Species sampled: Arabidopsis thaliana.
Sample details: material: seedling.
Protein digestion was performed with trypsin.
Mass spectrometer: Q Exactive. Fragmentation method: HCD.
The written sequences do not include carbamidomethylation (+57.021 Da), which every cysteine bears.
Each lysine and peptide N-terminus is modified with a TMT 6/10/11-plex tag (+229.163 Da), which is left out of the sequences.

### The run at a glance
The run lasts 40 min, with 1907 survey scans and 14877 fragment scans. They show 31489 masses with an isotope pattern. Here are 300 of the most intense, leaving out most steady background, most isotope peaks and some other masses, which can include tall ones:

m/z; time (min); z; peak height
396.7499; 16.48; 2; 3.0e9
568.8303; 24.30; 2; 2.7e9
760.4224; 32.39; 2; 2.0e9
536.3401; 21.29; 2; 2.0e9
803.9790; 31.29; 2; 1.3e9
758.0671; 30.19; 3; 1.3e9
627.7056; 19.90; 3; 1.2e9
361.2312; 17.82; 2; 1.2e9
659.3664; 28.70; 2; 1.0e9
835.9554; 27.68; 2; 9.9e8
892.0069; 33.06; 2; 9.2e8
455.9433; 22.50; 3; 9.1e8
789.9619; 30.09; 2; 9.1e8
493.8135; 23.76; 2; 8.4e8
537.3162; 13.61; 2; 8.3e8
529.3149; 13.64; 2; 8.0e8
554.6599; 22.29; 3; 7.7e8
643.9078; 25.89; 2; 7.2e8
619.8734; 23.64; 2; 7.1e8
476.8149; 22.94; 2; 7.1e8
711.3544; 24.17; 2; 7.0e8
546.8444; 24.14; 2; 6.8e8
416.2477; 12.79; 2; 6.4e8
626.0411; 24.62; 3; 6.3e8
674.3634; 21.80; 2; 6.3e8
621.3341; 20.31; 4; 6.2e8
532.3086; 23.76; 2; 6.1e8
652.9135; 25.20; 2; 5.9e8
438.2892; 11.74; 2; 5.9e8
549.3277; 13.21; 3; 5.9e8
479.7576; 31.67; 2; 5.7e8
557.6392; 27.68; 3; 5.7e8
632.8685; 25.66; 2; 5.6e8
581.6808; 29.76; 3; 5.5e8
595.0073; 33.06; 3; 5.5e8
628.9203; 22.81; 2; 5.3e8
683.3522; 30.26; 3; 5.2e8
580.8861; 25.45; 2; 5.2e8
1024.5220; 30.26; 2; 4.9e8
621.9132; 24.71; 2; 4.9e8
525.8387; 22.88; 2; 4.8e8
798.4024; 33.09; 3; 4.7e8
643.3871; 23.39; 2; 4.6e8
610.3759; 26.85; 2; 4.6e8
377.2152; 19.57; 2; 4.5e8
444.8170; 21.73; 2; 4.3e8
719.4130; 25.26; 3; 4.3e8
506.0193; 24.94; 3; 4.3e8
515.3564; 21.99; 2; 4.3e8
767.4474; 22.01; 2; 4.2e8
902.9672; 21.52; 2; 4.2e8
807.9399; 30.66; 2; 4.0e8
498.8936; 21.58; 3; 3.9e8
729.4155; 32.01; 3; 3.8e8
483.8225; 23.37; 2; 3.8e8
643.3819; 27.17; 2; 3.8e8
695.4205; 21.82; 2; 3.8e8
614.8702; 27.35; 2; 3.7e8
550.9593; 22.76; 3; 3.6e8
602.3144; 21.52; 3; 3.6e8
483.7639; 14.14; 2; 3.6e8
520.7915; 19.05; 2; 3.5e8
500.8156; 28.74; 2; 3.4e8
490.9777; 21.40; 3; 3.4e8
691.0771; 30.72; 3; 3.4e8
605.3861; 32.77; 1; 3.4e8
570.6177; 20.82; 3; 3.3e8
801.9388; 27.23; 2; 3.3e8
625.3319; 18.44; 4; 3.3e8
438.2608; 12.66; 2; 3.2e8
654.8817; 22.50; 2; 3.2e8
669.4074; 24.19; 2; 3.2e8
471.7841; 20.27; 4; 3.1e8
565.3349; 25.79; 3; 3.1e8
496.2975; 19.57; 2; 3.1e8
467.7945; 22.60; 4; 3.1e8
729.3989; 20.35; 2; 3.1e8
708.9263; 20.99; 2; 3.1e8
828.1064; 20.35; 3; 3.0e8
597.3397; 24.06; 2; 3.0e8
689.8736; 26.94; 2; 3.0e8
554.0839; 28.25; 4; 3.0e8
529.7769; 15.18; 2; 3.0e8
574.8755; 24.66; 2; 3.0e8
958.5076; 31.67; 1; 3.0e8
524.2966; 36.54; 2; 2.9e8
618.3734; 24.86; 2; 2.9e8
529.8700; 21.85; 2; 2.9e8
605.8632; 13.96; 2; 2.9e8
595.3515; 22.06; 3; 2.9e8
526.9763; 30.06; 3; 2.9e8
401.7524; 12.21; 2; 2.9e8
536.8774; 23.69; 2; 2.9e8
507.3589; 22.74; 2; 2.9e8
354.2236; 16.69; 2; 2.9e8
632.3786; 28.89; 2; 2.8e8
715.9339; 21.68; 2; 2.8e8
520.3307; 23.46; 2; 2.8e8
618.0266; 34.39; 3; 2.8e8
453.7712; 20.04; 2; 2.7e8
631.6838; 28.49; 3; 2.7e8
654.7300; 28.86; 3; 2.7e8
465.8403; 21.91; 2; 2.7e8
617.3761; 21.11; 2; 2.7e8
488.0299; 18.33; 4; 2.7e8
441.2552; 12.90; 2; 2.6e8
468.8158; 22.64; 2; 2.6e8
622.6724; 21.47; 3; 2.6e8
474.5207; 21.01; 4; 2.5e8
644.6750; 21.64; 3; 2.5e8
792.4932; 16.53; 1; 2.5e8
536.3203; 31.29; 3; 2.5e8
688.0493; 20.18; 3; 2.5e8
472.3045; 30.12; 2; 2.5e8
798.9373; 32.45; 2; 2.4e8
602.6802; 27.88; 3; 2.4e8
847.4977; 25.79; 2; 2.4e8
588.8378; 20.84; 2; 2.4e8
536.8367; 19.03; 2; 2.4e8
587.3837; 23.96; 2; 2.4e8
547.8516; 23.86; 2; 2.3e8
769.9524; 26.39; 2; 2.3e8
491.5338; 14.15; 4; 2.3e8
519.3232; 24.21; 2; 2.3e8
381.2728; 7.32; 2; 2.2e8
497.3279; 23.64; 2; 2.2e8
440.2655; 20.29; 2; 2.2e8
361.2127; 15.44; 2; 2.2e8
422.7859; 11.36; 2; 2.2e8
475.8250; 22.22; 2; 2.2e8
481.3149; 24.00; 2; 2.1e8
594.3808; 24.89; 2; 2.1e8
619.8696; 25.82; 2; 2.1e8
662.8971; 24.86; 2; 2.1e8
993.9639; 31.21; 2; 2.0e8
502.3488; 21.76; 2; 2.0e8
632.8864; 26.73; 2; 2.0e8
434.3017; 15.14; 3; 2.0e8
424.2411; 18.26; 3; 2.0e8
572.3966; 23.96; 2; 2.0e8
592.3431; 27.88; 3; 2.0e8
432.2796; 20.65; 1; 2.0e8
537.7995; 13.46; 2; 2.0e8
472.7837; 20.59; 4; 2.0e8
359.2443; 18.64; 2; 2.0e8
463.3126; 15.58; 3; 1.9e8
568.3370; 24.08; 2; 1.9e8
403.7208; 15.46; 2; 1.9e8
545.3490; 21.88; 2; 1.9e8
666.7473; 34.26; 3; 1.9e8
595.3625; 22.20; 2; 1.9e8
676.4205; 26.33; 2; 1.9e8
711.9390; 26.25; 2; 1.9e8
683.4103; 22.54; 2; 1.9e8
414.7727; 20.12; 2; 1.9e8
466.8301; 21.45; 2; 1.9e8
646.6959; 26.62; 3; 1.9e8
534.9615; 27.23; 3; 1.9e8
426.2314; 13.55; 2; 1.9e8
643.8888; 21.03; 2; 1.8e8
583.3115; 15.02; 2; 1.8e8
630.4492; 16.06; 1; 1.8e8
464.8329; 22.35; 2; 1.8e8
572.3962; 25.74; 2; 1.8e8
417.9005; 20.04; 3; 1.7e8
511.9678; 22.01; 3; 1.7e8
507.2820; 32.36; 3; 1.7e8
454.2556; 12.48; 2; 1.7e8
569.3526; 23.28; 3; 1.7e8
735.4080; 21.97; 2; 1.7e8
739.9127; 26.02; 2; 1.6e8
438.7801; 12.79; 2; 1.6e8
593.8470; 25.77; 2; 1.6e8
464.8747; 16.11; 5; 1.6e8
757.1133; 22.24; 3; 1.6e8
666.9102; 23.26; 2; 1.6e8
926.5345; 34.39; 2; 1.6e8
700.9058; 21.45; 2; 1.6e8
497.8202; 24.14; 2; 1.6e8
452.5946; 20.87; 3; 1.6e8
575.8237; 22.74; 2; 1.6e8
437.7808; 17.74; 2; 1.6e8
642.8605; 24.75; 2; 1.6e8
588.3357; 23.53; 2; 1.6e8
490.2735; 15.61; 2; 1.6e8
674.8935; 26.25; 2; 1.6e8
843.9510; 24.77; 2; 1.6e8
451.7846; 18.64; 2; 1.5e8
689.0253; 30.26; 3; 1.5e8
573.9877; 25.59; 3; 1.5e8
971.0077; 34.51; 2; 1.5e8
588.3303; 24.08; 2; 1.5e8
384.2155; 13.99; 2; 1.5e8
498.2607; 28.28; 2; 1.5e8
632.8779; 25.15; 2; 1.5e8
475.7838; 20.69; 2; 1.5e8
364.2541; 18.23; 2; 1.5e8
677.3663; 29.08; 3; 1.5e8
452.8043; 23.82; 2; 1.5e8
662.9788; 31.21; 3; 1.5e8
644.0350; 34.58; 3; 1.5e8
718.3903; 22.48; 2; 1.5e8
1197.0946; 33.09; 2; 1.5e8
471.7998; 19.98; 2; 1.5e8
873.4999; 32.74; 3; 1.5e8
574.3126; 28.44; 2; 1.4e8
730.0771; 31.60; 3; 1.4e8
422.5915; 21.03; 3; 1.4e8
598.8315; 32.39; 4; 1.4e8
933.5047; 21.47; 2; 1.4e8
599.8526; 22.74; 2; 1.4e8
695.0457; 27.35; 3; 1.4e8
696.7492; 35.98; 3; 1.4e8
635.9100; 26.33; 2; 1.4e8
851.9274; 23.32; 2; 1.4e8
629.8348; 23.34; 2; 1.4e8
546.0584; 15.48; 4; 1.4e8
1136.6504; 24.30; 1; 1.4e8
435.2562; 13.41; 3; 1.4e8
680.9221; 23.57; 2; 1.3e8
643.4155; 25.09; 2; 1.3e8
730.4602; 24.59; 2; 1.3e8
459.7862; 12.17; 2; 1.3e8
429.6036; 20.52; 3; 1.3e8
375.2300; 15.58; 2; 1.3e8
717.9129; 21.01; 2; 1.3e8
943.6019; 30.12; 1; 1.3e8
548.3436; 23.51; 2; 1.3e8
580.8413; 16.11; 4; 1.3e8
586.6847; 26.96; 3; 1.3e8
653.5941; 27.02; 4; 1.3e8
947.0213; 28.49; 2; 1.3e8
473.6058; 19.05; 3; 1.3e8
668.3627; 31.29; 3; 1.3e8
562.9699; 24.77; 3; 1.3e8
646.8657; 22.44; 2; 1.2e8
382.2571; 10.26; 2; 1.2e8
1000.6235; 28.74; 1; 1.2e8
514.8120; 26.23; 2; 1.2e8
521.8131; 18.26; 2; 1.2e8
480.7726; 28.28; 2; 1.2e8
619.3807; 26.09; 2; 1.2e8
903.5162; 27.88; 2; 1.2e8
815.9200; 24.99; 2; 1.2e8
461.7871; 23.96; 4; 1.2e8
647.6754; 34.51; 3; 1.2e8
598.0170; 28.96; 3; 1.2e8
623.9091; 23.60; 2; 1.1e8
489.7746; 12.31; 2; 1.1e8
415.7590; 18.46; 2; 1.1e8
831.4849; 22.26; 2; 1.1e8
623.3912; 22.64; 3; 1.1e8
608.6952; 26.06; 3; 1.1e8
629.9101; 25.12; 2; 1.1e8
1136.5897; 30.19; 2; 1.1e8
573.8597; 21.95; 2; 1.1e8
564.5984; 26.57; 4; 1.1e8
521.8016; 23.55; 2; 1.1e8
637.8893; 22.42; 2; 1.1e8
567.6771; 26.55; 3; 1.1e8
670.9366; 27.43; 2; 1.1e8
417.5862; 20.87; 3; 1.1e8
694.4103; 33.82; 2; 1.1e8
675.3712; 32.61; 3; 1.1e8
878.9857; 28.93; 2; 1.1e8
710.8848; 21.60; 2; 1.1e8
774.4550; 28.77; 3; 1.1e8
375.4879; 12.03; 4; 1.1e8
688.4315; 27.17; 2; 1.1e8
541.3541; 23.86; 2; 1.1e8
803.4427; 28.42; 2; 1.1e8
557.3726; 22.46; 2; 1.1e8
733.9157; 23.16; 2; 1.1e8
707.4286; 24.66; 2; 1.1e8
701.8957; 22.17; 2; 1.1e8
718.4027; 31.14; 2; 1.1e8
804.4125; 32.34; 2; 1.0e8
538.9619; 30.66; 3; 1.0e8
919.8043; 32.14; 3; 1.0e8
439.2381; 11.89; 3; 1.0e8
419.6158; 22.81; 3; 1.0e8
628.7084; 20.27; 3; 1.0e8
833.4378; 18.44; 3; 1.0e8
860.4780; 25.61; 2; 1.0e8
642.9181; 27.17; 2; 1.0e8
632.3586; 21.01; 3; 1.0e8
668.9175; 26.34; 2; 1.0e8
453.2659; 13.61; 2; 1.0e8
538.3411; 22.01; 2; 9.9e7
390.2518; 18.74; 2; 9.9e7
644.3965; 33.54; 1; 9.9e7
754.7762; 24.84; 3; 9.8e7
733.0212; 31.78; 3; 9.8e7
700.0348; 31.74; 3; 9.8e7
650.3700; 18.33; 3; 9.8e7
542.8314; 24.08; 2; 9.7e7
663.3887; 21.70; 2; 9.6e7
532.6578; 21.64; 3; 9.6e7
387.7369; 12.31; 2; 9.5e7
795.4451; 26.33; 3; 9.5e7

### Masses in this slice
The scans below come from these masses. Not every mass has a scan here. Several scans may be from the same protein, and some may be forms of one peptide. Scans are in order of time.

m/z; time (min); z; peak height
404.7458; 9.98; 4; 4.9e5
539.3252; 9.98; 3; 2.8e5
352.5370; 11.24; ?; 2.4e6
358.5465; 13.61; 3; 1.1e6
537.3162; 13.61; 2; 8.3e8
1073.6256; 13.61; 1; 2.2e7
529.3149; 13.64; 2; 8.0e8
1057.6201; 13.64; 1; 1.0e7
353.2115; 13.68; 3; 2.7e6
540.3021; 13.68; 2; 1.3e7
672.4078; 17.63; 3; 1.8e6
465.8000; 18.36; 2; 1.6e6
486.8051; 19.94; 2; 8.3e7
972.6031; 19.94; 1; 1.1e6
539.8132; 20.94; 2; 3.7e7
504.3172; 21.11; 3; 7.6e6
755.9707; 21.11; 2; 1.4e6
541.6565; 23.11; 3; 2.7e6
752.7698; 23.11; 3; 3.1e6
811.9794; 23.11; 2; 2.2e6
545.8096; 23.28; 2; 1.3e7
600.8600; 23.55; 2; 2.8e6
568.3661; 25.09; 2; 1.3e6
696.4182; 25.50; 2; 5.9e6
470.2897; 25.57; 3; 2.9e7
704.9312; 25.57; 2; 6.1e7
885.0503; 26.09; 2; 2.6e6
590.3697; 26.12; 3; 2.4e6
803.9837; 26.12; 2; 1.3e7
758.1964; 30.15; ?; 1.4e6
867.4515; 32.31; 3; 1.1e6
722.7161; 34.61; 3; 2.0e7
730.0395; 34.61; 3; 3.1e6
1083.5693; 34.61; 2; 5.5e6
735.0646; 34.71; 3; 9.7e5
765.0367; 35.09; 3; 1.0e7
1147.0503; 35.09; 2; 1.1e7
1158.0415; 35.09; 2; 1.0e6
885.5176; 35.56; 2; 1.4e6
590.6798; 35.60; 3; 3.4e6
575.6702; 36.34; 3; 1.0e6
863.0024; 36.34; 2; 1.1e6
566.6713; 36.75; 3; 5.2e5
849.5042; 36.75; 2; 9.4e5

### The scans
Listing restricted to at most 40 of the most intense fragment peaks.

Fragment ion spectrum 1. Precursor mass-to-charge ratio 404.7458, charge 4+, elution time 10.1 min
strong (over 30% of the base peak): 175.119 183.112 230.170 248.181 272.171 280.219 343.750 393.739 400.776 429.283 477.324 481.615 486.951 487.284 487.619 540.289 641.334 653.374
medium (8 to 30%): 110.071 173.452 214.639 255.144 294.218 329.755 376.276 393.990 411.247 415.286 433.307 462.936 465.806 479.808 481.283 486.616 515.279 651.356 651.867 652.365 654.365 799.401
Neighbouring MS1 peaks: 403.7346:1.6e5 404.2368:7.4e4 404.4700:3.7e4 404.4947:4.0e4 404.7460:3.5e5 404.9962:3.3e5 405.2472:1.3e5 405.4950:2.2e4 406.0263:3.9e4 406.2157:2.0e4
Assigned peaks: 175.119 [y1] | 272.171 [y2] | 214.639 [y3 2+] | 515.279 [y9 2+] | 294.218 [b1 2+] | 343.750 [b2 2+] | 400.776 [b3 2+] | 429.283 [b4 2+] | 479.808 [b5 2+] | 481.283 [b9 3+] | 255.144 [y2-NH3] | 411.247 [y3-NH3] | 540.289 [y4-NH3] | 641.334 [y5-NH3] | 799.401 [y7-NH3] | 230.170 [cleaved tag] | 481.615 [b9 3+ 13C]
Best match: KVNGTTERPR 99%
From: Large ribosomal subunit protein uL18c (RPL18, Q9SX68)

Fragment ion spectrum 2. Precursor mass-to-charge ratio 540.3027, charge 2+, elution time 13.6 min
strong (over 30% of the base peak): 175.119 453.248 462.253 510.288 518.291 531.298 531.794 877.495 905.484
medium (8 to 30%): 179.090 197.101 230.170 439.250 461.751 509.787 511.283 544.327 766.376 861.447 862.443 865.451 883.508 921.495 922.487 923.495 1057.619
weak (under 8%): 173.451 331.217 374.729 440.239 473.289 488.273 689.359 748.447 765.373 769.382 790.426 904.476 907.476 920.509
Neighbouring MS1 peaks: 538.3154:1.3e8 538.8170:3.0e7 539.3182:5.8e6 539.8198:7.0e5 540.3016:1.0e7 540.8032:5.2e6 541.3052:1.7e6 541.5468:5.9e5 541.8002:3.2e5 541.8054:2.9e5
Assigned peaks: 175.119 [y1] | 331.217 [b1] | 473.289 [b3] | 544.327 [b4] | 905.484 [b7] | 877.495 [a7] | 531.298 [precursor-H2O 2+] | 531.794 [precursor-NH3 2+] | 230.170 [cleaved tag]
Best match: TAAAPIER with a sodium ion in place of a proton (+21.982 Da) (unlocalised) 90%
From: ADP,ATP carrier protein 1, mitochondrial (AAC1, P31167) (or a close relative)

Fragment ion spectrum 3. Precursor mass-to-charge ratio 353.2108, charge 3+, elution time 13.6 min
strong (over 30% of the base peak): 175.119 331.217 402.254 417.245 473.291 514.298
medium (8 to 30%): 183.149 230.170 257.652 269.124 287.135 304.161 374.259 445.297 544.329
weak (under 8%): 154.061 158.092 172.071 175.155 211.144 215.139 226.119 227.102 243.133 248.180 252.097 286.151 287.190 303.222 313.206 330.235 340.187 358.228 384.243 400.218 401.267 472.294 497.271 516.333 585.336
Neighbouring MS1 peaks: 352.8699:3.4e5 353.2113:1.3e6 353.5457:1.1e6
Compared with scan 2, this peptide measures about 21.98 Da lighter. The peaks in common include that scan's b1, b3, b4 and y1.
Assigned peaks: 175.119 [y1] | 304.161 [y2] | 417.245 [y3] | 514.298 [y4] | 257.652 [y4 2+] | 585.336 [y5] | 331.217 [b1] | 402.254 [b2] | 473.291 [b3] | 544.329 [b4] | 158.092 [y1-NH3] | 286.151 [y2-H2O] | 287.135 [y2-NH3] | 400.218 [y3-NH3] | 497.271 [y4-NH3] | 384.243 [b2-H2O] | 303.222 [a1] | 374.259 [a2] | 445.297 [a3] | 516.333 [a4] | 183.149 [int PI-CO] | 211.144 [int PI] | 215.139 [int IE-CO] | 243.133 [int IE] | 340.187 [int PIE] | 230.170 [cleaved tag]
Best match: TAAAPIER 99%
From: ADP,ATP carrier protein 1, mitochondrial (AAC1, P31167) (or a close relative)

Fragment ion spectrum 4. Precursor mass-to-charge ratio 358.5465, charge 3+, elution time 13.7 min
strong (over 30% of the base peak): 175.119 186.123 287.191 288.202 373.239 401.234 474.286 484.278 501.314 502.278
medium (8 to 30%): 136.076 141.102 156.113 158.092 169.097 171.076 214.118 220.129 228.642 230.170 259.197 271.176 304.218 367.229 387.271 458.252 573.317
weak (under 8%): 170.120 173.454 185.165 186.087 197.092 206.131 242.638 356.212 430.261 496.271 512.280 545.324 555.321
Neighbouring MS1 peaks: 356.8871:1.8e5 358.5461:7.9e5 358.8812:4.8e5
Assigned peaks: 175.119 [y1] | 288.202 [y2] | 387.271 [y3] | 501.314 [y4] | 287.191 [b1] | 401.234 [b2] | 502.278 [b3] | 573.317 [b4] | 158.092 [y1-NH3] | 271.176 [y2-NH3] | 555.321 [y5-NH3] | 259.197 [a1] | 373.239 [a2] | 474.286 [a3] | 545.324 [a4] | 186.087 [int AN] | 186.123 [int NV-CO] | 214.118 [int NV] | 230.170 [cleaved tag]
Best match: GNTANVIR 99%
From: ADP,ATP carrier protein 1, mitochondrial (AAC1, P31167) (or a close relative)

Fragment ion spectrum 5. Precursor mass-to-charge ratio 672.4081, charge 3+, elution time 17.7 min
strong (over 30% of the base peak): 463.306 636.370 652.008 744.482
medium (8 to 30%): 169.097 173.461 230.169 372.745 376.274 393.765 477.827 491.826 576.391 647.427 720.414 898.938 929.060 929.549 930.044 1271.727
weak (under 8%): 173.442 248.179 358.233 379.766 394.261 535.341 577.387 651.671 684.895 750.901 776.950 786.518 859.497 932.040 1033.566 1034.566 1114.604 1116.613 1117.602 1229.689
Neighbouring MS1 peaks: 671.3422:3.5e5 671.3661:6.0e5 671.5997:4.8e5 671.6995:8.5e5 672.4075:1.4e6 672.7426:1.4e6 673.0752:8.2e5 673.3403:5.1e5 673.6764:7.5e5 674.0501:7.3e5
Assigned peaks: 376.274 [y1] | 463.306 [y2] | 576.391 [y3] | 647.427 [y4] | 744.482 [y5] | 372.745 [y5 2+] | 859.497 [y6] | 1033.566 [y8] | 1229.689 [y10] | 358.233 [b1] | 786.518 [b3] | 393.765 [b3 2+] | 491.826 [b5 2+] | 535.341 [b6 2+] | 1271.727 [b8] | 636.370 [b8 2+] | 684.895 [b9 2+] | 720.414 [b10 2+] | 776.950 [b11 2+] | 169.097 [int AP] | 230.169 [cleaved tag] | 1034.566 [y8 13C]
Best match: QKAPVSSDPAISK 99%
From: Casein kinase 1-like protein 2 (CKL2, Q9CAI5)

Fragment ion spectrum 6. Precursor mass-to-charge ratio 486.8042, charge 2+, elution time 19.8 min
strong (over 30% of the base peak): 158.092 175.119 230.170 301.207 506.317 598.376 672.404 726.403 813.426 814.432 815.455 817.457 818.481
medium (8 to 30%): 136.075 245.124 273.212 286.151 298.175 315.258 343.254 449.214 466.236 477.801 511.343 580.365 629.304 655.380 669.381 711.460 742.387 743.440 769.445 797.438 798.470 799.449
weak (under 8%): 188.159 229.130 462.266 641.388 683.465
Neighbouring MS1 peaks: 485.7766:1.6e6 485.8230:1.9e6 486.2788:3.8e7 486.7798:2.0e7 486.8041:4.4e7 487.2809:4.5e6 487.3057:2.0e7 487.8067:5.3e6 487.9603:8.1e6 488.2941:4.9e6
Assigned peaks: 175.119 [y1] | 462.266 [y4] | 672.404 [y6] | 301.207 [b1] | 511.343 [b3] | 598.376 [b4] | 711.460 [b5] | 158.092 [y1-NH3] | 245.124 [y2-NH3] | 655.380 [y6-NH3] | 580.365 [b4-H2O] | 273.212 [a1] | 683.465 [a5] | 477.801 [precursor-H2O 2+] | 298.175 [int PLS] | 230.170 [cleaved tag]
Best match: APLSLSR 99%
From: Large ribosomal subunit protein eL18x (RPL18C, Q940B0) (or a close relative)

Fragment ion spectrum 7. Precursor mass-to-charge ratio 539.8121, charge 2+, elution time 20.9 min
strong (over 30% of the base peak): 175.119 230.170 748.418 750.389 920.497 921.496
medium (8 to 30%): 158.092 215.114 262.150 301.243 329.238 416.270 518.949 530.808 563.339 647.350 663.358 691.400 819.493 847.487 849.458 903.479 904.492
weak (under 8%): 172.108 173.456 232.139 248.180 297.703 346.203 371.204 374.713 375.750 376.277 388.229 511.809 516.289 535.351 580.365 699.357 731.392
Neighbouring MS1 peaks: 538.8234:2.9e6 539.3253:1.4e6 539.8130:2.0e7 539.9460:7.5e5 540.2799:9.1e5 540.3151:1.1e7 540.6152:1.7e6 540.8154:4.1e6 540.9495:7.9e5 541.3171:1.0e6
Assigned peaks: 175.119 [y1] | 232.139 [y2] | 388.229 [y4] | 516.289 [y5] | 663.358 [y6] | 750.389 [y7] | 329.238 [b1] | 416.270 [b2] | 563.339 [b3] | 691.400 [b4] | 748.418 [b5] | 847.487 [b6] | 158.092 [y1-NH3] | 215.114 [y2-NH3] | 371.204 [y4-NH3] | 731.392 [b5-NH3] | 301.243 [a1] | 819.493 [a6] | 530.808 [precursor-H2O 2+] | 230.170 [cleaved tag]
Best match: VSFQGVGR 99%
From: Plant UBX domain-containing protein 3 (PUX3, Q9SUG6) (or a close relative)

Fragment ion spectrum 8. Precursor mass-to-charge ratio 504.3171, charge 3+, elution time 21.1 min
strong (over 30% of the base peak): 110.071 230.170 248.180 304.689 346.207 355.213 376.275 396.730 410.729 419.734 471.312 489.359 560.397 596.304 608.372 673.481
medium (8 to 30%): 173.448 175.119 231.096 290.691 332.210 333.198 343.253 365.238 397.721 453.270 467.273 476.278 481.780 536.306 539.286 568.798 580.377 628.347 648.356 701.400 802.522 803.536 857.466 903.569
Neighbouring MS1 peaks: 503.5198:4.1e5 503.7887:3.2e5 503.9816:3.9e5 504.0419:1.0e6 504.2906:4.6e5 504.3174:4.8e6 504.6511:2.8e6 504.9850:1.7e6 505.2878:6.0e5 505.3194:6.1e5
Assigned peaks: 376.275 [y1] | 489.359 [y2] | 560.397 [y3] | 673.481 [y4] | 802.522 [y5] | 903.569 [y6] | 343.253 [b1] | 471.312 [b2] | 608.372 [b3] | 304.689 [b3 2+] | 355.213 [b4 2+] | 419.734 [b5 2+] | 476.278 [b6 2+] | 346.207 [b4-H2O 2+] | 410.729 [b5-H2O 2+] | 467.273 [b6-H2O 2+] | 580.377 [a3] | 231.096 [int TE] | 110.071 [immonium H] | 230.170 [cleaved tag]
Best match: LQHTELALK 99%
From: Protein REDUCED CHLOROPLAST COVERAGE 2 (REC2, F4JKH6) (or a close relative)

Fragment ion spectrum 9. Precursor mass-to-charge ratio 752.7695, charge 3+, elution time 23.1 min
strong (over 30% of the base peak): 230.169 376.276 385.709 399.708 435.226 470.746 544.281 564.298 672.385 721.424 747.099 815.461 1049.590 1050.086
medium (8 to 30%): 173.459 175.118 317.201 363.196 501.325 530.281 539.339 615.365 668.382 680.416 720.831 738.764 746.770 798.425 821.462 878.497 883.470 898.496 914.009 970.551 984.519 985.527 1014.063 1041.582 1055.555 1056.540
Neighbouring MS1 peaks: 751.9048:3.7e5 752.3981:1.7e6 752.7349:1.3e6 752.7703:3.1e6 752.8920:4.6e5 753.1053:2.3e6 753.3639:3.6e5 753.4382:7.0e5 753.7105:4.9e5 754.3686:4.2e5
Assigned peaks: 175.118 [y1] | 363.196 [y3] | 815.461 [y7] | 821.462 [y13 2+] | 878.497 [y14 2+] | 914.009 [y15 2+] | 970.551 [y16 2+] | 317.201 [b1] | 501.325 [b3] | 615.365 [b4] | 672.385 [b5] | 721.424 [b10 2+] | 1041.582 [b16 2+] | 798.425 [y7-NH3] | 746.770 [precursor-H2O 3+] | 747.099 [precursor-NH3 3+] | 230.169 [cleaved tag]
Best match: SLANGPEVSKPLLETSR 99%
From: Enoyl-[acyl-carrier-protein] reductase [NADH], chloroplastic (MOD1, Q9SLA8)

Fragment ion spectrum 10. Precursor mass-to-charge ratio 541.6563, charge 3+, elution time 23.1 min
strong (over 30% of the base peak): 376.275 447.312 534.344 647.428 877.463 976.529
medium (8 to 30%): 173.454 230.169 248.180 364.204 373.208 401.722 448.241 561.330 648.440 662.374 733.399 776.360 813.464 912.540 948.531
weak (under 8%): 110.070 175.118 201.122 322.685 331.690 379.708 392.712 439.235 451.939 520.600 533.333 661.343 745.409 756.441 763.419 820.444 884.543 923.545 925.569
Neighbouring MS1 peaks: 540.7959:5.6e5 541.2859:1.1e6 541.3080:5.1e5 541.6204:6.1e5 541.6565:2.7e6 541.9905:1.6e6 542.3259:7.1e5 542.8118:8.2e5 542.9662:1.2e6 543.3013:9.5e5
Assigned peaks: 376.275 [y1] | 447.312 [y2] | 534.344 [y3] | 647.428 [y4] | 448.241 [b2] | 561.330 [b3] | 662.374 [b4] | 763.419 [b5] | 820.444 [b6] | 877.463 [b7] | 976.529 [b8] | 745.409 [b5-H2O] | 756.441 [b6-CH4SO] | 813.464 [b7-CH4SO] | 533.333 [a3] | 948.531 [a8] | 201.122 [int LS] | 373.208 [int ITTG] | 230.169 [cleaved tag]
Best match: AM(ox)ITTGGVLSAK 99%
From: LOW protein: ammonium transporter 1-like protein (C24_LOCUS23720, A0A5S9Y9A0)

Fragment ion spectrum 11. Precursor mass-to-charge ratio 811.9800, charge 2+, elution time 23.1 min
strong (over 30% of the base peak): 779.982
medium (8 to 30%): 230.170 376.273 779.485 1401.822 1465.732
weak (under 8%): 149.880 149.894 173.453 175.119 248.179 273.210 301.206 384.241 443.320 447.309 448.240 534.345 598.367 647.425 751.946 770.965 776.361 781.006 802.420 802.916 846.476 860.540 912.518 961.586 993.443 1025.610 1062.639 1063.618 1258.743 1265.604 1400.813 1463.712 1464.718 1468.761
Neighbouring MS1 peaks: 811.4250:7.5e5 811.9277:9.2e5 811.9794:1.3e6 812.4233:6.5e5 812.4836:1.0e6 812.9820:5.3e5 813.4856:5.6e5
The same neutral mass as scan 10, at another charge and at about the same time. Recurring here: scan 10's b2, y1, y2, y3 and y4.
Assigned peaks: 376.273 [y1] | 447.309 [y2] | 534.345 [y3] | 647.425 [y4] | 860.540 [y7] | 961.586 [y8] | 1062.639 [y9] | 301.206 [b1] | 448.240 [b2] | 1258.743 [y11-CH4SO] | 384.241 [b2-CH4SO] | 802.420 [b6-H2O] | 1025.610 [b9-CH4SO] | 273.210 [a1] | 779.982 [precursor-CH4SO 2+] | 230.170 [cleaved tag]
Best match: AM(ox)ITTGGVLSAK 99%
From: LOW protein: ammonium transporter 1-like protein (C24_LOCUS23720, A0A5S9Y9A0)

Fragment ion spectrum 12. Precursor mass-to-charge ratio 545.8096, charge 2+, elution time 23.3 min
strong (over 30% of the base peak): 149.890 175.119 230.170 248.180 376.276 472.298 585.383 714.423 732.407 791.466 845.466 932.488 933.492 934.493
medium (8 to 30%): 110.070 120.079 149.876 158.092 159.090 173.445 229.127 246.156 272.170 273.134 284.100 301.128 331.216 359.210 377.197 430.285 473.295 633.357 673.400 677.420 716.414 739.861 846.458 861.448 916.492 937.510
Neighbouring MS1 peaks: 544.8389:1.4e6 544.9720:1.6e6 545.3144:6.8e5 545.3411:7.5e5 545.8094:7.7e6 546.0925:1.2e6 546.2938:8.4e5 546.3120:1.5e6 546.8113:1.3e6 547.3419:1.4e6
Assigned peaks: 175.119 [y1] | 246.156 [y2] | 377.197 [y3] | 732.407 [y6] | 359.210 [b1] | 472.298 [b2] | 585.383 [b3] | 714.423 [b4] | 845.466 [b5] | 916.492 [b6] | 158.092 [y1-NH3] | 229.127 [y2-NH3] | 331.216 [a1] | 230.170 [cleaved tag]
Best match: ELIEMAR 98%
From: Protein REDUCED CHLOROPLAST COVERAGE 2 (REC2, F4JKH6) (or a close relative)

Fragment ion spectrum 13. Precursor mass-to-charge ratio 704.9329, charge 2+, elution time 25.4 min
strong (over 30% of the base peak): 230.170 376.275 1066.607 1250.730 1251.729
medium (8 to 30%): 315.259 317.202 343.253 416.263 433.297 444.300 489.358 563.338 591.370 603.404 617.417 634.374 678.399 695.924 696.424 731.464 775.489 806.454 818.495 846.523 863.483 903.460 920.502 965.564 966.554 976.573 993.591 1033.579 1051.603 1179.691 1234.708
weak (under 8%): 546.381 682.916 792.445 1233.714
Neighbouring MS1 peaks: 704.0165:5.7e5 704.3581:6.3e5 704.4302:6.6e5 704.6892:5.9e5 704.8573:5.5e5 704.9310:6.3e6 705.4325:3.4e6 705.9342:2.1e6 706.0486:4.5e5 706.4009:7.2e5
Assigned peaks: 376.275 [y1] | 433.297 [y2] | 546.381 [y3] | 617.417 [y4] | 775.489 [y6] | 846.523 [y7] | 993.591 [y8] | 317.202 [b1] | 563.338 [b3] | 634.374 [b4] | 792.445 [b6] | 863.483 [b7] | 976.573 [b8] | 1033.579 [b9] | 695.924 [precursor-H2O 2+] | 696.424 [precursor-NH3 2+] | 230.170 [cleaved tag]
Best match: SVFASAAIGK 50%; alternatively SVFASAALGK 50%
From: Thiohydroximate-O-sulfate sulfur/sulfate-lyase (nitrile-forming) NSP1 (NSP1, Q9SDM9) (or a close relative)

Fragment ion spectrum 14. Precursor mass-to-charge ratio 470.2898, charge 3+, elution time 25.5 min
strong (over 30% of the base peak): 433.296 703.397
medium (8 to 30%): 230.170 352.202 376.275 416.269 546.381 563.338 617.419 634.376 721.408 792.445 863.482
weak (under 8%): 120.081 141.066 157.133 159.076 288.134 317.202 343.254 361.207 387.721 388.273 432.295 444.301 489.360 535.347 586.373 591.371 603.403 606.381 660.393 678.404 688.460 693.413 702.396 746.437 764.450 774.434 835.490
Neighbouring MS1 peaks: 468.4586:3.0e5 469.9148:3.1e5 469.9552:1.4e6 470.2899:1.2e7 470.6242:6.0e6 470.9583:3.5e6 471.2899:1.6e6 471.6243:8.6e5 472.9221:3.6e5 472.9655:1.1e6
Assigned peaks: 376.275 [y1] | 433.296 [y2] | 546.381 [y3] | 617.419 [y4] | 688.460 [y5] | 317.202 [b1] | 416.269 [b2] | 563.338 [b3] | 634.376 [b4] | 721.408 [b5] | 792.445 [b6] | 863.482 [b7] | 703.397 [b5-H2O] | 774.434 [b6-H2O] | 388.273 [a2] | 535.347 [a3] | 606.381 [a4] | 693.413 [a5] | 764.450 [a6] | 835.490 [a7] | 141.066 [int AS-H2O] | 159.076 [int AS] | 120.081 [immonium F] | 230.170 [cleaved tag]
Best match: SVFASAAIGK 50%; alternatively SVFASAALGK 50%
From: Thiohydroximate-O-sulfate sulfur/sulfate-lyase (nitrile-forming) NSP1 (NSP1, Q9SDM9) (or a close relative)

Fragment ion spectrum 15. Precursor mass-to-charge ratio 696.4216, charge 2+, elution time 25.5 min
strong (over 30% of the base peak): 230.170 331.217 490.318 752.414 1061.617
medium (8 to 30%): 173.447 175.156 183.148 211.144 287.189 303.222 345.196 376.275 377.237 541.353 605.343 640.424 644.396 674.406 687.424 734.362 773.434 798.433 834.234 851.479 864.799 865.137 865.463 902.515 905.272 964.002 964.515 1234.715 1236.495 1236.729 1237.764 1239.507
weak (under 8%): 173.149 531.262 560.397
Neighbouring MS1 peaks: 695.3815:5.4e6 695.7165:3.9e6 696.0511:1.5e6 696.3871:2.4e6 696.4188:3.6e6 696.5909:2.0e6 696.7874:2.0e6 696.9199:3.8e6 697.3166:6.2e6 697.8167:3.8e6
Assigned peaks: 376.275 [y1] | 490.318 [y2] | 605.343 [y3] | 752.414 [y4] | 851.479 [y5] | 1061.617 [y7] | 331.217 [b1] | 541.353 [b3] | 640.424 [b4] | 902.515 [b6] | 303.222 [a1] | 230.170 [cleaved tag]
Best match: TPLVFDNK 90%
From: Peroxidase 33 (PER33, P24101)

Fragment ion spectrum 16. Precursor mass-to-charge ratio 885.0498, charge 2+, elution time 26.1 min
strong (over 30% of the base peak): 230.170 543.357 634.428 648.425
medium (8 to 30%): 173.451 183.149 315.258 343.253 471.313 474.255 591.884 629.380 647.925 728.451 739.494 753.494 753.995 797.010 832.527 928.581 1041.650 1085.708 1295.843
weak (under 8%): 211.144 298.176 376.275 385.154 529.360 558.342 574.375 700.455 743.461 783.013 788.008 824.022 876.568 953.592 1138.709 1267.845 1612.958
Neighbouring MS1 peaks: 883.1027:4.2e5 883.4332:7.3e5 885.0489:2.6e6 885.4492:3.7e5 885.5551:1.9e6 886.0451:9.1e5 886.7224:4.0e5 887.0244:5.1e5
Assigned peaks: 474.255 [y5] | 1041.650 [y8] | 343.253 [b1] | 471.313 [b2] | 558.342 [b3] | 629.380 [b4] | 728.451 [b5] | 1085.708 [b6] | 543.357 [b6 2+] | 591.884 [b7 2+] | 1295.843 [b8] | 648.425 [b8 2+] | 753.494 [b10 2+] | 797.010 [b11 2+] | 832.527 [b12 2+] | 788.008 [b11-H2O 2+] | 824.022 [b12-NH3 2+] | 315.258 [a1] | 700.455 [a5] | 1267.845 [a8] | 183.149 [int PI-CO] | 211.144 [int PI] | 298.176 [int PLS] | 230.170 [cleaved tag] | 753.995 [b10 2+ 13C]
Best match: IQSAVKPIPLSAS 99%
From: Cleavage and polyadenylation specificity factor subunit 3-I (CPSF73-I, Q9C952)

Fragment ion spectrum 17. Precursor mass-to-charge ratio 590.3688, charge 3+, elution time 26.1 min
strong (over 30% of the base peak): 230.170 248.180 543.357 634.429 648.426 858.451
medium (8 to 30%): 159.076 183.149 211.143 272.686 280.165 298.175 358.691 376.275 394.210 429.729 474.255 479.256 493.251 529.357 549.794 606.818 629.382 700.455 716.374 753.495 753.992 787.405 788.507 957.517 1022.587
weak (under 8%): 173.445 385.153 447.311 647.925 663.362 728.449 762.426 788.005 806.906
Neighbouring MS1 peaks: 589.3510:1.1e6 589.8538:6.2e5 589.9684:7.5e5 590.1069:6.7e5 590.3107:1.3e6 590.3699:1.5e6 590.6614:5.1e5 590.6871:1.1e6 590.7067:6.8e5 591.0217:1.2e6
The same neutral mass as scan 16, at another charge and at about the same time. Shared peaks include scan 16's b4, b5, b6 2+, b8 2+, b10 2+ and y5.
Assigned peaks: 474.255 [y5] | 629.382 [b4] | 728.449 [b5] | 543.357 [b6 2+] | 648.426 [b8 2+] | 753.495 [b10 2+] | 159.076 [y2-H2O] | 788.005 [b11-H2O 2+] | 700.455 [a5] | 280.165 [int PLS-H2O] | 298.175 [int PLS] | 230.170 [cleaved tag] | 753.992 [b10 2+ 13C] | 788.507 [b11-H2O 2+ 13C]
Best match: IQSAVKPIPLSAS 90%
From: Cleavage and polyadenylation specificity factor subunit 3-I (CPSF73-I, Q9C952)

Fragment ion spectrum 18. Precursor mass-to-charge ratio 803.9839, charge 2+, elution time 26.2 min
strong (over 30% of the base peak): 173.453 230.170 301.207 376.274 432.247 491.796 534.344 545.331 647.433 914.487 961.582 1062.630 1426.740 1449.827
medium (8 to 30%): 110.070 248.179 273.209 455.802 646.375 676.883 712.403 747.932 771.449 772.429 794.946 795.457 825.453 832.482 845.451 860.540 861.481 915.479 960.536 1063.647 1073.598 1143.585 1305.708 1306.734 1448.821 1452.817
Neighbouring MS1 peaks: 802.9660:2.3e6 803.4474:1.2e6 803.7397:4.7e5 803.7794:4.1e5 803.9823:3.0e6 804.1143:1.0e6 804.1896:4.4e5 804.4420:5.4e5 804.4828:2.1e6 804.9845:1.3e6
Relative to scan 11, this peptide measures about 15.99 Da lighter. Recurring here: scan 11's b1, y1, y3, y4, y7, y8 and y9. Moved by the same mass: that scan's b2 to 432.247.
Assigned peaks: 376.274 [y1] | 534.344 [y3] | 647.433 [y4] | 860.540 [y7] | 961.582 [y8] | 1062.630 [y9] | 301.207 [b1] | 432.247 [b2] | 545.331 [b3] | 646.375 [b4] | 960.536 [b8] | 273.209 [a1] | 795.457 [precursor-NH3 2+] | 230.170 [cleaved tag]
Best match: AMITTGGVLSAK 99%
From: LOW protein: ammonium transporter 1-like protein (C24_LOCUS23720, A0A5S9Y9A0)

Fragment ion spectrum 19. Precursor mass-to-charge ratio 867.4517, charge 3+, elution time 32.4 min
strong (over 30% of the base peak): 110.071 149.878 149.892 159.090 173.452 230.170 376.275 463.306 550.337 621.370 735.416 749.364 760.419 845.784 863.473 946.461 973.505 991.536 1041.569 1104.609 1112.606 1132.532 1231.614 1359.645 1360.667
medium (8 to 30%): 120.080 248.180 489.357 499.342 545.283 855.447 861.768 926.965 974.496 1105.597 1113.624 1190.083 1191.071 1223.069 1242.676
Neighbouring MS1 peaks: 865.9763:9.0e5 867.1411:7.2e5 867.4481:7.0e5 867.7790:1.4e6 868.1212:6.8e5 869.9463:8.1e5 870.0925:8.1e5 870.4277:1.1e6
Assigned peaks: 376.275 [y1] | 463.306 [y2] | 550.337 [y3] | 621.370 [y4] | 863.473 [y6] | 991.536 [y7] | 1104.609 [y8] | 545.283 [b2] | 946.461 [b6] | 1132.532 [b7] | 1231.614 [b8] | 1359.645 [b9] | 973.505 [y7-H2O] | 974.496 [y7-NH3] | 861.768 [precursor-NH3 3+] | 110.071 [immonium H] | 159.090 [immonium W] | 230.170 [cleaved tag]
Best match: WELGACWVQHLQNQASSK 99%
From: Protein REDUCED CHLOROPLAST COVERAGE 2 (REC2, F4JKH6)

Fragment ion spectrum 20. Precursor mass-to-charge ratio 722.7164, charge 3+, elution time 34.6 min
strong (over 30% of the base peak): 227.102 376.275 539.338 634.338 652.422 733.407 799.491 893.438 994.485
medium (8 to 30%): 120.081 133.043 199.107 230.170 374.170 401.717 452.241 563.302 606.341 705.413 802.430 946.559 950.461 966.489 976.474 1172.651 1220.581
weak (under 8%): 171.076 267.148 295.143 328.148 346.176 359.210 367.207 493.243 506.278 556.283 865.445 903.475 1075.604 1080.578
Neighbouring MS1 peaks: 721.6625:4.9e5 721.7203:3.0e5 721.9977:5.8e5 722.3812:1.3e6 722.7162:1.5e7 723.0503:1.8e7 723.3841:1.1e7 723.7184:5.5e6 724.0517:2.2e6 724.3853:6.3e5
Assigned peaks: 376.275 [y1] | 539.338 [y2] | 652.422 [y3] | 799.491 [y4] | 946.559 [y5] | 1075.604 [y6] | 1172.651 [y7] | 802.430 [y11 2+] | 359.210 [b1] | 506.278 [b2] | 563.302 [b3] | 634.338 [b4] | 733.407 [b5] | 893.438 [b6] | 994.485 [b7] | 1220.581 [b9] | 976.474 [b7-H2O] | 606.341 [a4] | 705.413 [a5] | 865.445 [a6] | 966.489 [a7] | 199.107 [int TP] | 227.102 [int PE] | 267.148 [int FF-CO] | 295.143 [int FF] | 328.148 [int TPE] | 374.170 [int PEF] | 120.081 [immonium F] | 133.043 [immonium C(cam)] | 230.170 [cleaved tag]
Best match: EFGAVCTPEFFLYK 99%
From: Thioredoxin domain-containing protein (AXX17_At1g22400, A0A178WFY6)

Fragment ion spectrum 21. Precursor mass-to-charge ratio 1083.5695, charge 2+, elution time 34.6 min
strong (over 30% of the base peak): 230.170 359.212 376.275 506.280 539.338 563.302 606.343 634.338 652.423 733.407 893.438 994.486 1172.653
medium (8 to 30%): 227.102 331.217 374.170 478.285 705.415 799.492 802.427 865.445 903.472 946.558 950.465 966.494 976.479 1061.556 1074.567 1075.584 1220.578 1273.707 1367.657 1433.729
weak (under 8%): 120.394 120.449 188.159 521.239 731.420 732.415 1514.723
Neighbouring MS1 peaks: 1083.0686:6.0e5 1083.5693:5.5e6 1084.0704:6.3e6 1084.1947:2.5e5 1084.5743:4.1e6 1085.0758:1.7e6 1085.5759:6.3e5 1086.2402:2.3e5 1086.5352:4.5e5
The same neutral mass as scan 20, in a different charge state and at about the same time. The peaks in common include scan 20's b9, y1, y2, y3, y4, y5, y7 and y11 2+.
Assigned peaks: 376.275 [y1] | 539.338 [y2] | 652.423 [y3] | 799.492 [y4] | 946.558 [y5] | 1172.653 [y7] | 1273.707 [y8] | 1433.729 [y9] | 802.427 [y11 2+] | 359.212 [b1] | 506.280 [b2] | 563.302 [b3] | 634.338 [b4] | 733.407 [b5] | 893.438 [b6] | 994.486 [b7] | 1220.578 [b9] | 1367.657 [b10] | 1514.723 [b11] | 976.479 [b7-H2O] | 331.217 [a1] | 478.285 [a2] | 606.343 [a4] | 705.415 [a5] | 865.445 [a6] | 966.494 [a7] | 1074.567 [precursor-H2O 2+] | 227.102 [int PE] | 374.170 [int PEF] | 521.239 [int PEFF] | 230.170 [cleaved tag]
Best match: EFGAVCTPEFFLYK 99%
From: Thioredoxin domain-containing protein (AXX17_At1g22400, A0A178WFY6)

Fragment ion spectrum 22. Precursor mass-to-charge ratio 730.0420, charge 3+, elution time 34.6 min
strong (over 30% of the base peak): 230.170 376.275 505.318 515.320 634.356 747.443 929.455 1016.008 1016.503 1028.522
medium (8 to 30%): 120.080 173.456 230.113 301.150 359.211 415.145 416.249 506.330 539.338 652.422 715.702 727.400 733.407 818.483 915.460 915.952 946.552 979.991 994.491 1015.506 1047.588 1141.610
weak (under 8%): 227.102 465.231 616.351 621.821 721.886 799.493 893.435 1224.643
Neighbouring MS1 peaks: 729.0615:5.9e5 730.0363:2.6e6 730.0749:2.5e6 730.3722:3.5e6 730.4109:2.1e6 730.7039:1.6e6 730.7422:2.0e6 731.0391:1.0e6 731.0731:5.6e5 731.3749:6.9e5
Compared with scan 20, this peptide measures about 21.98 Da heavier. Recurring here: that scan's b5, b6, b7, y1, y2, y3, y4 and y5.
Assigned peaks: 376.275 [y1] | 539.338 [y2] | 652.422 [y3] | 799.493 [y4] | 946.552 [y5] | 915.460 [y13 2+] | 359.211 [b1] | 733.407 [b5] | 893.435 [b6] | 994.491 [b7] | 120.080 [immonium F] | 230.170 [cleaved tag]
Best match: EFGAVCTPEFFLYK + a sodium ion in place of a proton (+21.982 Da) (site open) 90%
From: Thioredoxin domain-containing protein (AXX17_At1g22400, A0A178WFY6)

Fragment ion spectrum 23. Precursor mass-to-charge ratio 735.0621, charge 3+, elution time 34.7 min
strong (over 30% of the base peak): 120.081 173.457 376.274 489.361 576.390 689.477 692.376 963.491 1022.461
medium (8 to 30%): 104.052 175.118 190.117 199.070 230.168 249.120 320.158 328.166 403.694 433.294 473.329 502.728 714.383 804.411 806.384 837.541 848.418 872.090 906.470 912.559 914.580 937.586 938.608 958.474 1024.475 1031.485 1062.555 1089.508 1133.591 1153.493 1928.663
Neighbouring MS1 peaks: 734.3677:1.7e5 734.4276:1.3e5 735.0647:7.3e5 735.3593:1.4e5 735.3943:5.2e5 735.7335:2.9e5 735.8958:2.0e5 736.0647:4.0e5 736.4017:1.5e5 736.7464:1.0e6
Assigned peaks: 376.274 [y1] | 489.361 [y2] | 576.390 [y3] | 689.477 [y4] | 937.586 [y6] | 806.384 [b5] | 1022.461 [b7] | 1153.493 [b8] | 1089.508 [b8-CH4SO] | 249.120 [int TF] | 104.052 [immonium M] | 120.081 [immonium F] | 230.168 [cleaved tag]
Best match: VNDM(ox)TSEMITFLSIK 99%
From: Thiohydroximate-O-sulfate sulfur/sulfate-lyase (nitrile-forming) NSP1 (NSP1, Q9SDM9)

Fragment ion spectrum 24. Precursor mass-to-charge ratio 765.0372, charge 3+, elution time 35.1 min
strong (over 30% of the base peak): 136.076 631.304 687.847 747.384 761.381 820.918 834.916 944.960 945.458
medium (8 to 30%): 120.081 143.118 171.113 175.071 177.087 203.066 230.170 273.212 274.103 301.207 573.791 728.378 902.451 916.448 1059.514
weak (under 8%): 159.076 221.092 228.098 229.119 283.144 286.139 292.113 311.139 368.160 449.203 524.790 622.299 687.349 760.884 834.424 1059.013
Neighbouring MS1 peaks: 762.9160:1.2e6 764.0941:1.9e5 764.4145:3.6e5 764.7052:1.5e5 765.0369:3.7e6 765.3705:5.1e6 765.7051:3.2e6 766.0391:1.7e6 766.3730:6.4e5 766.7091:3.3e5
Assigned peaks: 177.087 [y2] | 292.113 [y3] | 301.207 [b1] | 728.378 [b5] | 573.791 [b8 2+] | 631.304 [b9 2+] | 687.847 [b10 2+] | 761.381 [b11 2+] | 834.916 [b12 2+] | 916.448 [b13 2+] | 944.960 [b14 2+] | 1059.013 [b16 2+] | 159.076 [y2-H2O] | 274.103 [y3-H2O] | 622.299 [b9-H2O 2+] | 273.212 [a1] | 143.118 [int GI-CO] | 171.113 [int GI] | 175.071 [int DS-CO] | 203.066 [int DS] | 221.092 [int YG] | 229.119 [int DL] | 283.144 [int FY-CO] | 286.139 [int GID] | 311.139 [int FY] | 368.160 [int FYG] | 449.203 [int YGID] | 120.081 [immonium F] | 136.076 [immonium Y] | 230.170 [cleaved tag] | 945.458 [b14 2+ 13C] | 1059.514 [b16 2+ 13C]
Best match: APTNDRFDDLFFYGIDSA 99%
From: Thiohydroximate-O-sulfate sulfur/sulfate-lyase (nitrile-forming) NSP1 (NSP1, Q9SDM9) (or a close relative)

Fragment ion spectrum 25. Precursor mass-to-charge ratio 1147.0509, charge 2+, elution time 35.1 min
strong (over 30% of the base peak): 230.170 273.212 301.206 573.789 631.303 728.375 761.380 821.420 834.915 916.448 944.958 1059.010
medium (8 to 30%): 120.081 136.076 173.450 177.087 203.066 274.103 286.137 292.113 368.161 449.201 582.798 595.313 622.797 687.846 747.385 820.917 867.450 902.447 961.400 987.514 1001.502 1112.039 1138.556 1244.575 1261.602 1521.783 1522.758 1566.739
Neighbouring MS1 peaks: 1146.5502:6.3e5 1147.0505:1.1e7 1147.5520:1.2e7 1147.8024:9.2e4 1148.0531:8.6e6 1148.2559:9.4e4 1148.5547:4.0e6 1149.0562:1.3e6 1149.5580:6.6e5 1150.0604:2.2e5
Same neutral mass as scan 24, at another charge and at about the same time. The peaks in common include that scan's b10 2+, b11 2+, b12 2+, b13 2+, b14 2+, b16 2+, y2 and y3.
Assigned peaks: 177.087 [y2] | 292.113 [y3] | 301.206 [b1] | 728.375 [b5] | 1261.602 [b9] | 631.303 [b9 2+] | 687.846 [b10 2+] | 761.380 [b11 2+] | 834.915 [b12 2+] | 916.448 [b13 2+] | 944.958 [b14 2+] | 1001.502 [b15 2+] | 1059.010 [b16 2+] | 274.103 [y3-H2O] | 867.450 [b6-NH3] | 1244.575 [b9-NH3] | 622.797 [b9-NH3 2+] | 273.212 [a1] | 203.066 [int DS] | 286.137 [int GID] | 368.161 [int FYG] | 449.201 [int YGID] | 120.081 [immonium F] | 136.076 [immonium Y] | 230.170 [cleaved tag]
Best match: APTNDRFDDLFFYGIDSA 99%
From: Thiohydroximate-O-sulfate sulfur/sulfate-lyase (nitrile-forming) NSP1 (NSP1, Q9SDM9) (or a close relative)

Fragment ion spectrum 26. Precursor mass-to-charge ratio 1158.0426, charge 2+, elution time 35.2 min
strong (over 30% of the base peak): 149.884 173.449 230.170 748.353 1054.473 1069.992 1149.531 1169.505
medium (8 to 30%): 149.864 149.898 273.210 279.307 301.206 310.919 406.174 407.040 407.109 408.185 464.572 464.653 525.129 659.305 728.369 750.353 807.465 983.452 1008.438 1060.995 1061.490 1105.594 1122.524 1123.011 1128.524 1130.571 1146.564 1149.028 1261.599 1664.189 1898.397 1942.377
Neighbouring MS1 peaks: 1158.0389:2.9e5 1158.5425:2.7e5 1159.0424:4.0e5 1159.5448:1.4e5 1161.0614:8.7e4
Assigned peaks: 1054.473 [y9] | 1169.505 [y10] | 301.206 [b1] | 728.369 [b5] | 1146.564 [b8] | 1261.599 [b9] | 1069.992 [b16 2+] | 1060.995 [b16-H2O 2+] | 1061.490 [b16-NH3 2+] | 273.210 [a1] | 1149.028 [precursor-H2O 2+] | 1149.531 [precursor-NH3 2+] | 230.170 [cleaved tag]
Best match: APTNDRFDDLFFYGIDSA and a sodium ion in place of a proton (+21.982 Da), position not fixed by the fragments 40%
From: Thiohydroximate-O-sulfate sulfur/sulfate-lyase (nitrile-forming) NSP1 (NSP1, Q9SDM9) (or a close relative), if the peptide is right

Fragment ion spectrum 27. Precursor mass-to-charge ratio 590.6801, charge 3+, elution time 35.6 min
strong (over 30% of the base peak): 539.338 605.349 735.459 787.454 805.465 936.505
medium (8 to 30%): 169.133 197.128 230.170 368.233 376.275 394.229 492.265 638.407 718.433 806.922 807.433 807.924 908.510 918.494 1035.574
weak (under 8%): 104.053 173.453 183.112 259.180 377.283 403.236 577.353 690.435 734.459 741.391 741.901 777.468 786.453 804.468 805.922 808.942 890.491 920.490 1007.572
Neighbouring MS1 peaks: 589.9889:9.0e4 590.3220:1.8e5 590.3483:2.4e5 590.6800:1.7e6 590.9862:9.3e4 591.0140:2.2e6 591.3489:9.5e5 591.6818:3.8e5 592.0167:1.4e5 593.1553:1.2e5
Assigned peaks: 376.275 [y1] | 539.338 [y2] | 638.407 [y3] | 735.459 [y4] | 368.233 [y4 2+] | 492.265 [b2] | 605.349 [b3] | 718.433 [b4] | 805.465 [b5] | 936.505 [b6] | 1035.574 [b7] | 787.454 [b5-H2O] | 918.494 [b6-H2O] | 577.353 [a3] | 690.435 [a4] | 777.468 [a5] | 908.510 [a6] | 1007.572 [a7] | 169.133 [int VP-CO] | 197.128 [int VP] | 104.053 [immonium M] | 230.170 [cleaved tag]
Best match: FDIISMVPVYK 99%
From: Protein REDUCED CHLOROPLAST COVERAGE 2 (REC2, F4JKH6)

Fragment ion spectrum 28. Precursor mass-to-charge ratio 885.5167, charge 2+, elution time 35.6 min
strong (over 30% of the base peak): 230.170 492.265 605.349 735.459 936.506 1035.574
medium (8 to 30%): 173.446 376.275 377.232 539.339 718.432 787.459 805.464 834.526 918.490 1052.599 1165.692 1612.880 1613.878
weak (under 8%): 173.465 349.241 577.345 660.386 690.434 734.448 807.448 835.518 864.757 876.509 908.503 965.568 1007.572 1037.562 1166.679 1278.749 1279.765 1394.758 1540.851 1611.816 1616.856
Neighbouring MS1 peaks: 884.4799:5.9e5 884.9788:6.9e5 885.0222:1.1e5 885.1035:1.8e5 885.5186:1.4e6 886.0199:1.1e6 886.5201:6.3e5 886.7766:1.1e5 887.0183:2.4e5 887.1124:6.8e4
The same neutral mass as scan 27, in a different charge state and at about the same time. Shared peaks include scan 27's b3, b4, b5, b6, b7, y1, y2 and y4.
Assigned peaks: 376.275 [y1] | 539.339 [y2] | 735.459 [y4] | 834.526 [y5] | 965.568 [y6] | 1052.599 [y7] | 1165.692 [y8] | 492.265 [b2] | 605.349 [b3] | 718.432 [b4] | 805.464 [b5] | 936.506 [b6] | 1035.574 [b7] | 1394.758 [b10] | 787.459 [b5-H2O] | 918.490 [b6-H2O] | 349.241 [a1] | 690.434 [a4] | 1007.572 [a7] | 876.509 [precursor-H2O 2+] | 230.170 [cleaved tag]
Best match: FDIISMVPVYK 99%
From: Protein REDUCED CHLOROPLAST COVERAGE 2 (REC2, F4JKH6)

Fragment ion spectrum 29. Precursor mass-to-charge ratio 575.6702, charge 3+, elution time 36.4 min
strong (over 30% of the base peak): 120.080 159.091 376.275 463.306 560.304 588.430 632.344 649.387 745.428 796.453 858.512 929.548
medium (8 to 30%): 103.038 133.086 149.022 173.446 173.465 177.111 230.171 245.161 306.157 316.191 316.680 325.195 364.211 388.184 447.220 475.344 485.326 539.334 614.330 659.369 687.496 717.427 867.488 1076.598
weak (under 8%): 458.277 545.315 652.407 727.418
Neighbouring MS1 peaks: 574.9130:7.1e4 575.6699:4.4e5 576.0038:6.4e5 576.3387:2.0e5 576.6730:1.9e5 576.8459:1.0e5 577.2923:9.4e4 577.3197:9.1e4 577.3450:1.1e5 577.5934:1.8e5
Assigned peaks: 376.275 [y1] | 463.306 [y2] | 649.387 [y3] | 325.195 [y3 2+] | 796.453 [y4] | 867.488 [y5] | 458.277 [b2] | 545.315 [b3] | 632.344 [b4] | 745.428 [b5] | 858.512 [b6] | 929.548 [b7] | 316.191 [y3-H2O 2+] | 316.680 [y3-NH3 2+] | 614.330 [b4-H2O] | 727.418 [b5-H2O] | 120.080 [immonium F] | 159.091 [immonium W] | 230.171 [cleaved tag]
Best match: LDSSILAFWSK 99%
From: Protein FREE1 (FREE1, Q9ASS2)

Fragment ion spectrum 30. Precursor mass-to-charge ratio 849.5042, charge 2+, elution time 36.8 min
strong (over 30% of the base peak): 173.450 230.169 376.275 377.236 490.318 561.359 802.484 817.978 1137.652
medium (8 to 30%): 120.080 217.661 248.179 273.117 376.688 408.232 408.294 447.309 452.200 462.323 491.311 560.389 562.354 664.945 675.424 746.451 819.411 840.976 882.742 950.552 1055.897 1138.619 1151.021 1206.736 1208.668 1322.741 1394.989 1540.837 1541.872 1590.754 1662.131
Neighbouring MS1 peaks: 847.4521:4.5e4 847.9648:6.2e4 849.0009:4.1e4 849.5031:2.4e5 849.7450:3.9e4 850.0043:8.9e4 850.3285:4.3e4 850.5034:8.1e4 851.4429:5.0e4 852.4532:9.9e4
Assigned peaks: 376.275 [y1] | 447.309 [y2] | 560.389 [y3] | 675.424 [y4] | 746.451 [y5] | 1137.652 [y8] | 1208.668 [y9] | 377.236 [b1] | 490.318 [b2] | 561.359 [b3] | 1138.619 [b8] | 1322.741 [b10] | 462.323 [a2] | 840.976 [precursor-NH3 2+] | 120.080 [immonium F] | 230.169 [cleaved tag]
Best match: FIAPFFADLAK 99%
From: Thioredoxin H1 (TRX1, P29448)

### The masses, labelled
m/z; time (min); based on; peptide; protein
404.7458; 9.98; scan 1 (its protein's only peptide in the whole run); KVNGTTERPR; RPL18 (rests on one peptide)
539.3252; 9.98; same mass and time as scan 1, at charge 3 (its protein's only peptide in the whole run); KVNGTTERPR; RPL18 (rests on one peptide)
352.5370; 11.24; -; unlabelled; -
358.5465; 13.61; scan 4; GNTANVIR; AAC1 (or a close relative)
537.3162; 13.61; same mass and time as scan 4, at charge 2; GNTANVIR; AAC1 (or a close relative)
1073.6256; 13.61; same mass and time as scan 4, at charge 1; GNTANVIR; AAC1 (or a close relative)
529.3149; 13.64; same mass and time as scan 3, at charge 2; TAAAPIER; AAC1 (or a close relative)
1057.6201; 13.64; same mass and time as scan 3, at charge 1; TAAAPIER; AAC1 (or a close relative)
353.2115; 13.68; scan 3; TAAAPIER; AAC1 (or a close relative)
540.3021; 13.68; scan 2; TAAAPIER plus a sodium ion in place of a proton (+21.982 Da), site not determined; AAC1 (or a close relative)
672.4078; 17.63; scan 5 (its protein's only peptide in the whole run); QKAPVSSDPAISK; CKL2 (rests on one peptide)
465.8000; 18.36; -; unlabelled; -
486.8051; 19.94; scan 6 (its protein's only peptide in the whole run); APLSLSR; RPL18C (or a close relative) (rests on one peptide)
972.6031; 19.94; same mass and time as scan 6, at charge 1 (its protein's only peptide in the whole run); APLSLSR; RPL18C (or a close relative) (rests on one peptide)
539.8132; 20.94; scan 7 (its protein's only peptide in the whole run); VSFQGVGR; PUX3 (or a close relative) (rests on one peptide)
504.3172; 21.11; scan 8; LQHTELALK; REC2 (or a close relative)
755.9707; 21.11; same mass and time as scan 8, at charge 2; LQHTELALK; REC2 (or a close relative)
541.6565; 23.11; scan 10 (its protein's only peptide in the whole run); AM(ox)ITTGGVLSAK; LOW protein: ammonium transporter 1-like protein (A0A5S9Y9A0) (rests on one peptide)
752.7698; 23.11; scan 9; SLANGPEVSKPLLETSR; MOD1
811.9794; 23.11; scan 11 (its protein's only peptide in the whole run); AM(ox)ITTGGVLSAK; LOW protein: ammonium transporter 1-like protein (A0A5S9Y9A0) (rests on one peptide)
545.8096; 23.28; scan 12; ELIEMAR; REC2 (or a close relative)
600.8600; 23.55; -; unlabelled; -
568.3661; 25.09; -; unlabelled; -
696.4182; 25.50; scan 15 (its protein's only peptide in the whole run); TPLVFDNK; PER33 (rests on one peptide)
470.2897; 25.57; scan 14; SVFASAAIGK (I or L uncertain); NSP1 (or a close relative)
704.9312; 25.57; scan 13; SVFASAAIGK (I or L uncertain); NSP1 (or a close relative)
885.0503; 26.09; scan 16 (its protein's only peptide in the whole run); IQSAVKPIPLSAS; CPSF73-I (rests on one peptide)
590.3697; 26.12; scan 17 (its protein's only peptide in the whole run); IQSAVKPIPLSAS; CPSF73-I (rests on one peptide)
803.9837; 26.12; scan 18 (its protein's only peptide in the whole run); AMITTGGVLSAK; LOW protein: ammonium transporter 1-like protein (A0A5S9Y9A0) (rests on one peptide)
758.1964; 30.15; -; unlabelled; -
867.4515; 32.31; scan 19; WELGACWVQHLQNQASSK; REC2
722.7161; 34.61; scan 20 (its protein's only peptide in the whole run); EFGAVCTPEFFLYK; Thioredoxin domain-containing protein (A0A178WFY6) (rests on one peptide)
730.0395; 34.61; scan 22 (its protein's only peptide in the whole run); EFGAVCTPEFFLYK, carrying a sodium ion in place of a proton (+21.982 Da) at an undetermined site; Thioredoxin domain-containing protein (A0A178WFY6) (rests on one peptide)
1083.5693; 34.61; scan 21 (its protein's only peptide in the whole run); EFGAVCTPEFFLYK; Thioredoxin domain-containing protein (A0A178WFY6) (rests on one peptide)
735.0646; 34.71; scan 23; VNDM(ox)TSEMITFLSIK; NSP1
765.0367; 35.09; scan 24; APTNDRFDDLFFYGIDSA; NSP1 (or a close relative)
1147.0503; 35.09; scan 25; APTNDRFDDLFFYGIDSA; NSP1 (or a close relative)
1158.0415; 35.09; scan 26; APTNDRFDDLFFYGIDSA with a sodium ion in place of a proton (+21.982 Da) (unlocalised) (only a guess); NSP1 (or a close relative), if the peptide is right
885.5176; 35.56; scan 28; FDIISMVPVYK; REC2
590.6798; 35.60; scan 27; FDIISMVPVYK; REC2
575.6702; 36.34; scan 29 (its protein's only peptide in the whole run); LDSSILAFWSK; FREE1 (rests on one peptide)
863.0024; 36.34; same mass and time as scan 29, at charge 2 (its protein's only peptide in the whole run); LDSSILAFWSK; FREE1 (rests on one peptide)
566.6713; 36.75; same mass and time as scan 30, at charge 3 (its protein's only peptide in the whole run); FIAPFFADLAK; TRX1 (rests on one peptide)
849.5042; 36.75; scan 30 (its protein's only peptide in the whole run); FIAPFFADLAK; TRX1 (rests on one peptide)

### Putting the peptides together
- Scans 2, 3 and 4: 2 peptides of ADP,ATP carrier protein 1, mitochondrial (AAC1, P31167). These scans cover residues 96-103 and 146-153 of its 381 residues. Each could also come from a close relative.
- Scans 8, 12, 19, 27 and 28: 4 peptides of Protein REDUCED CHLOROPLAST COVERAGE 2 (REC2, F4JKH6). These scans cover residues 582-599, 698-704, 873-883 and 989-997 of its 1819 residues. 2 of the peptides could also come from a close relative.
- Scans 13, 14, 23, 24 and 25: 3 peptides of Thiohydroximate-O-sulfate sulfur/sulfate-lyase (nitrile-forming) NSP1 (NSP1, Q9SDM9). These scans cover residues 84-98, 369-378 and 453-470 of its 470 residues. 2 of the peptides could also come from a close relative. Scan 26 may belong here too.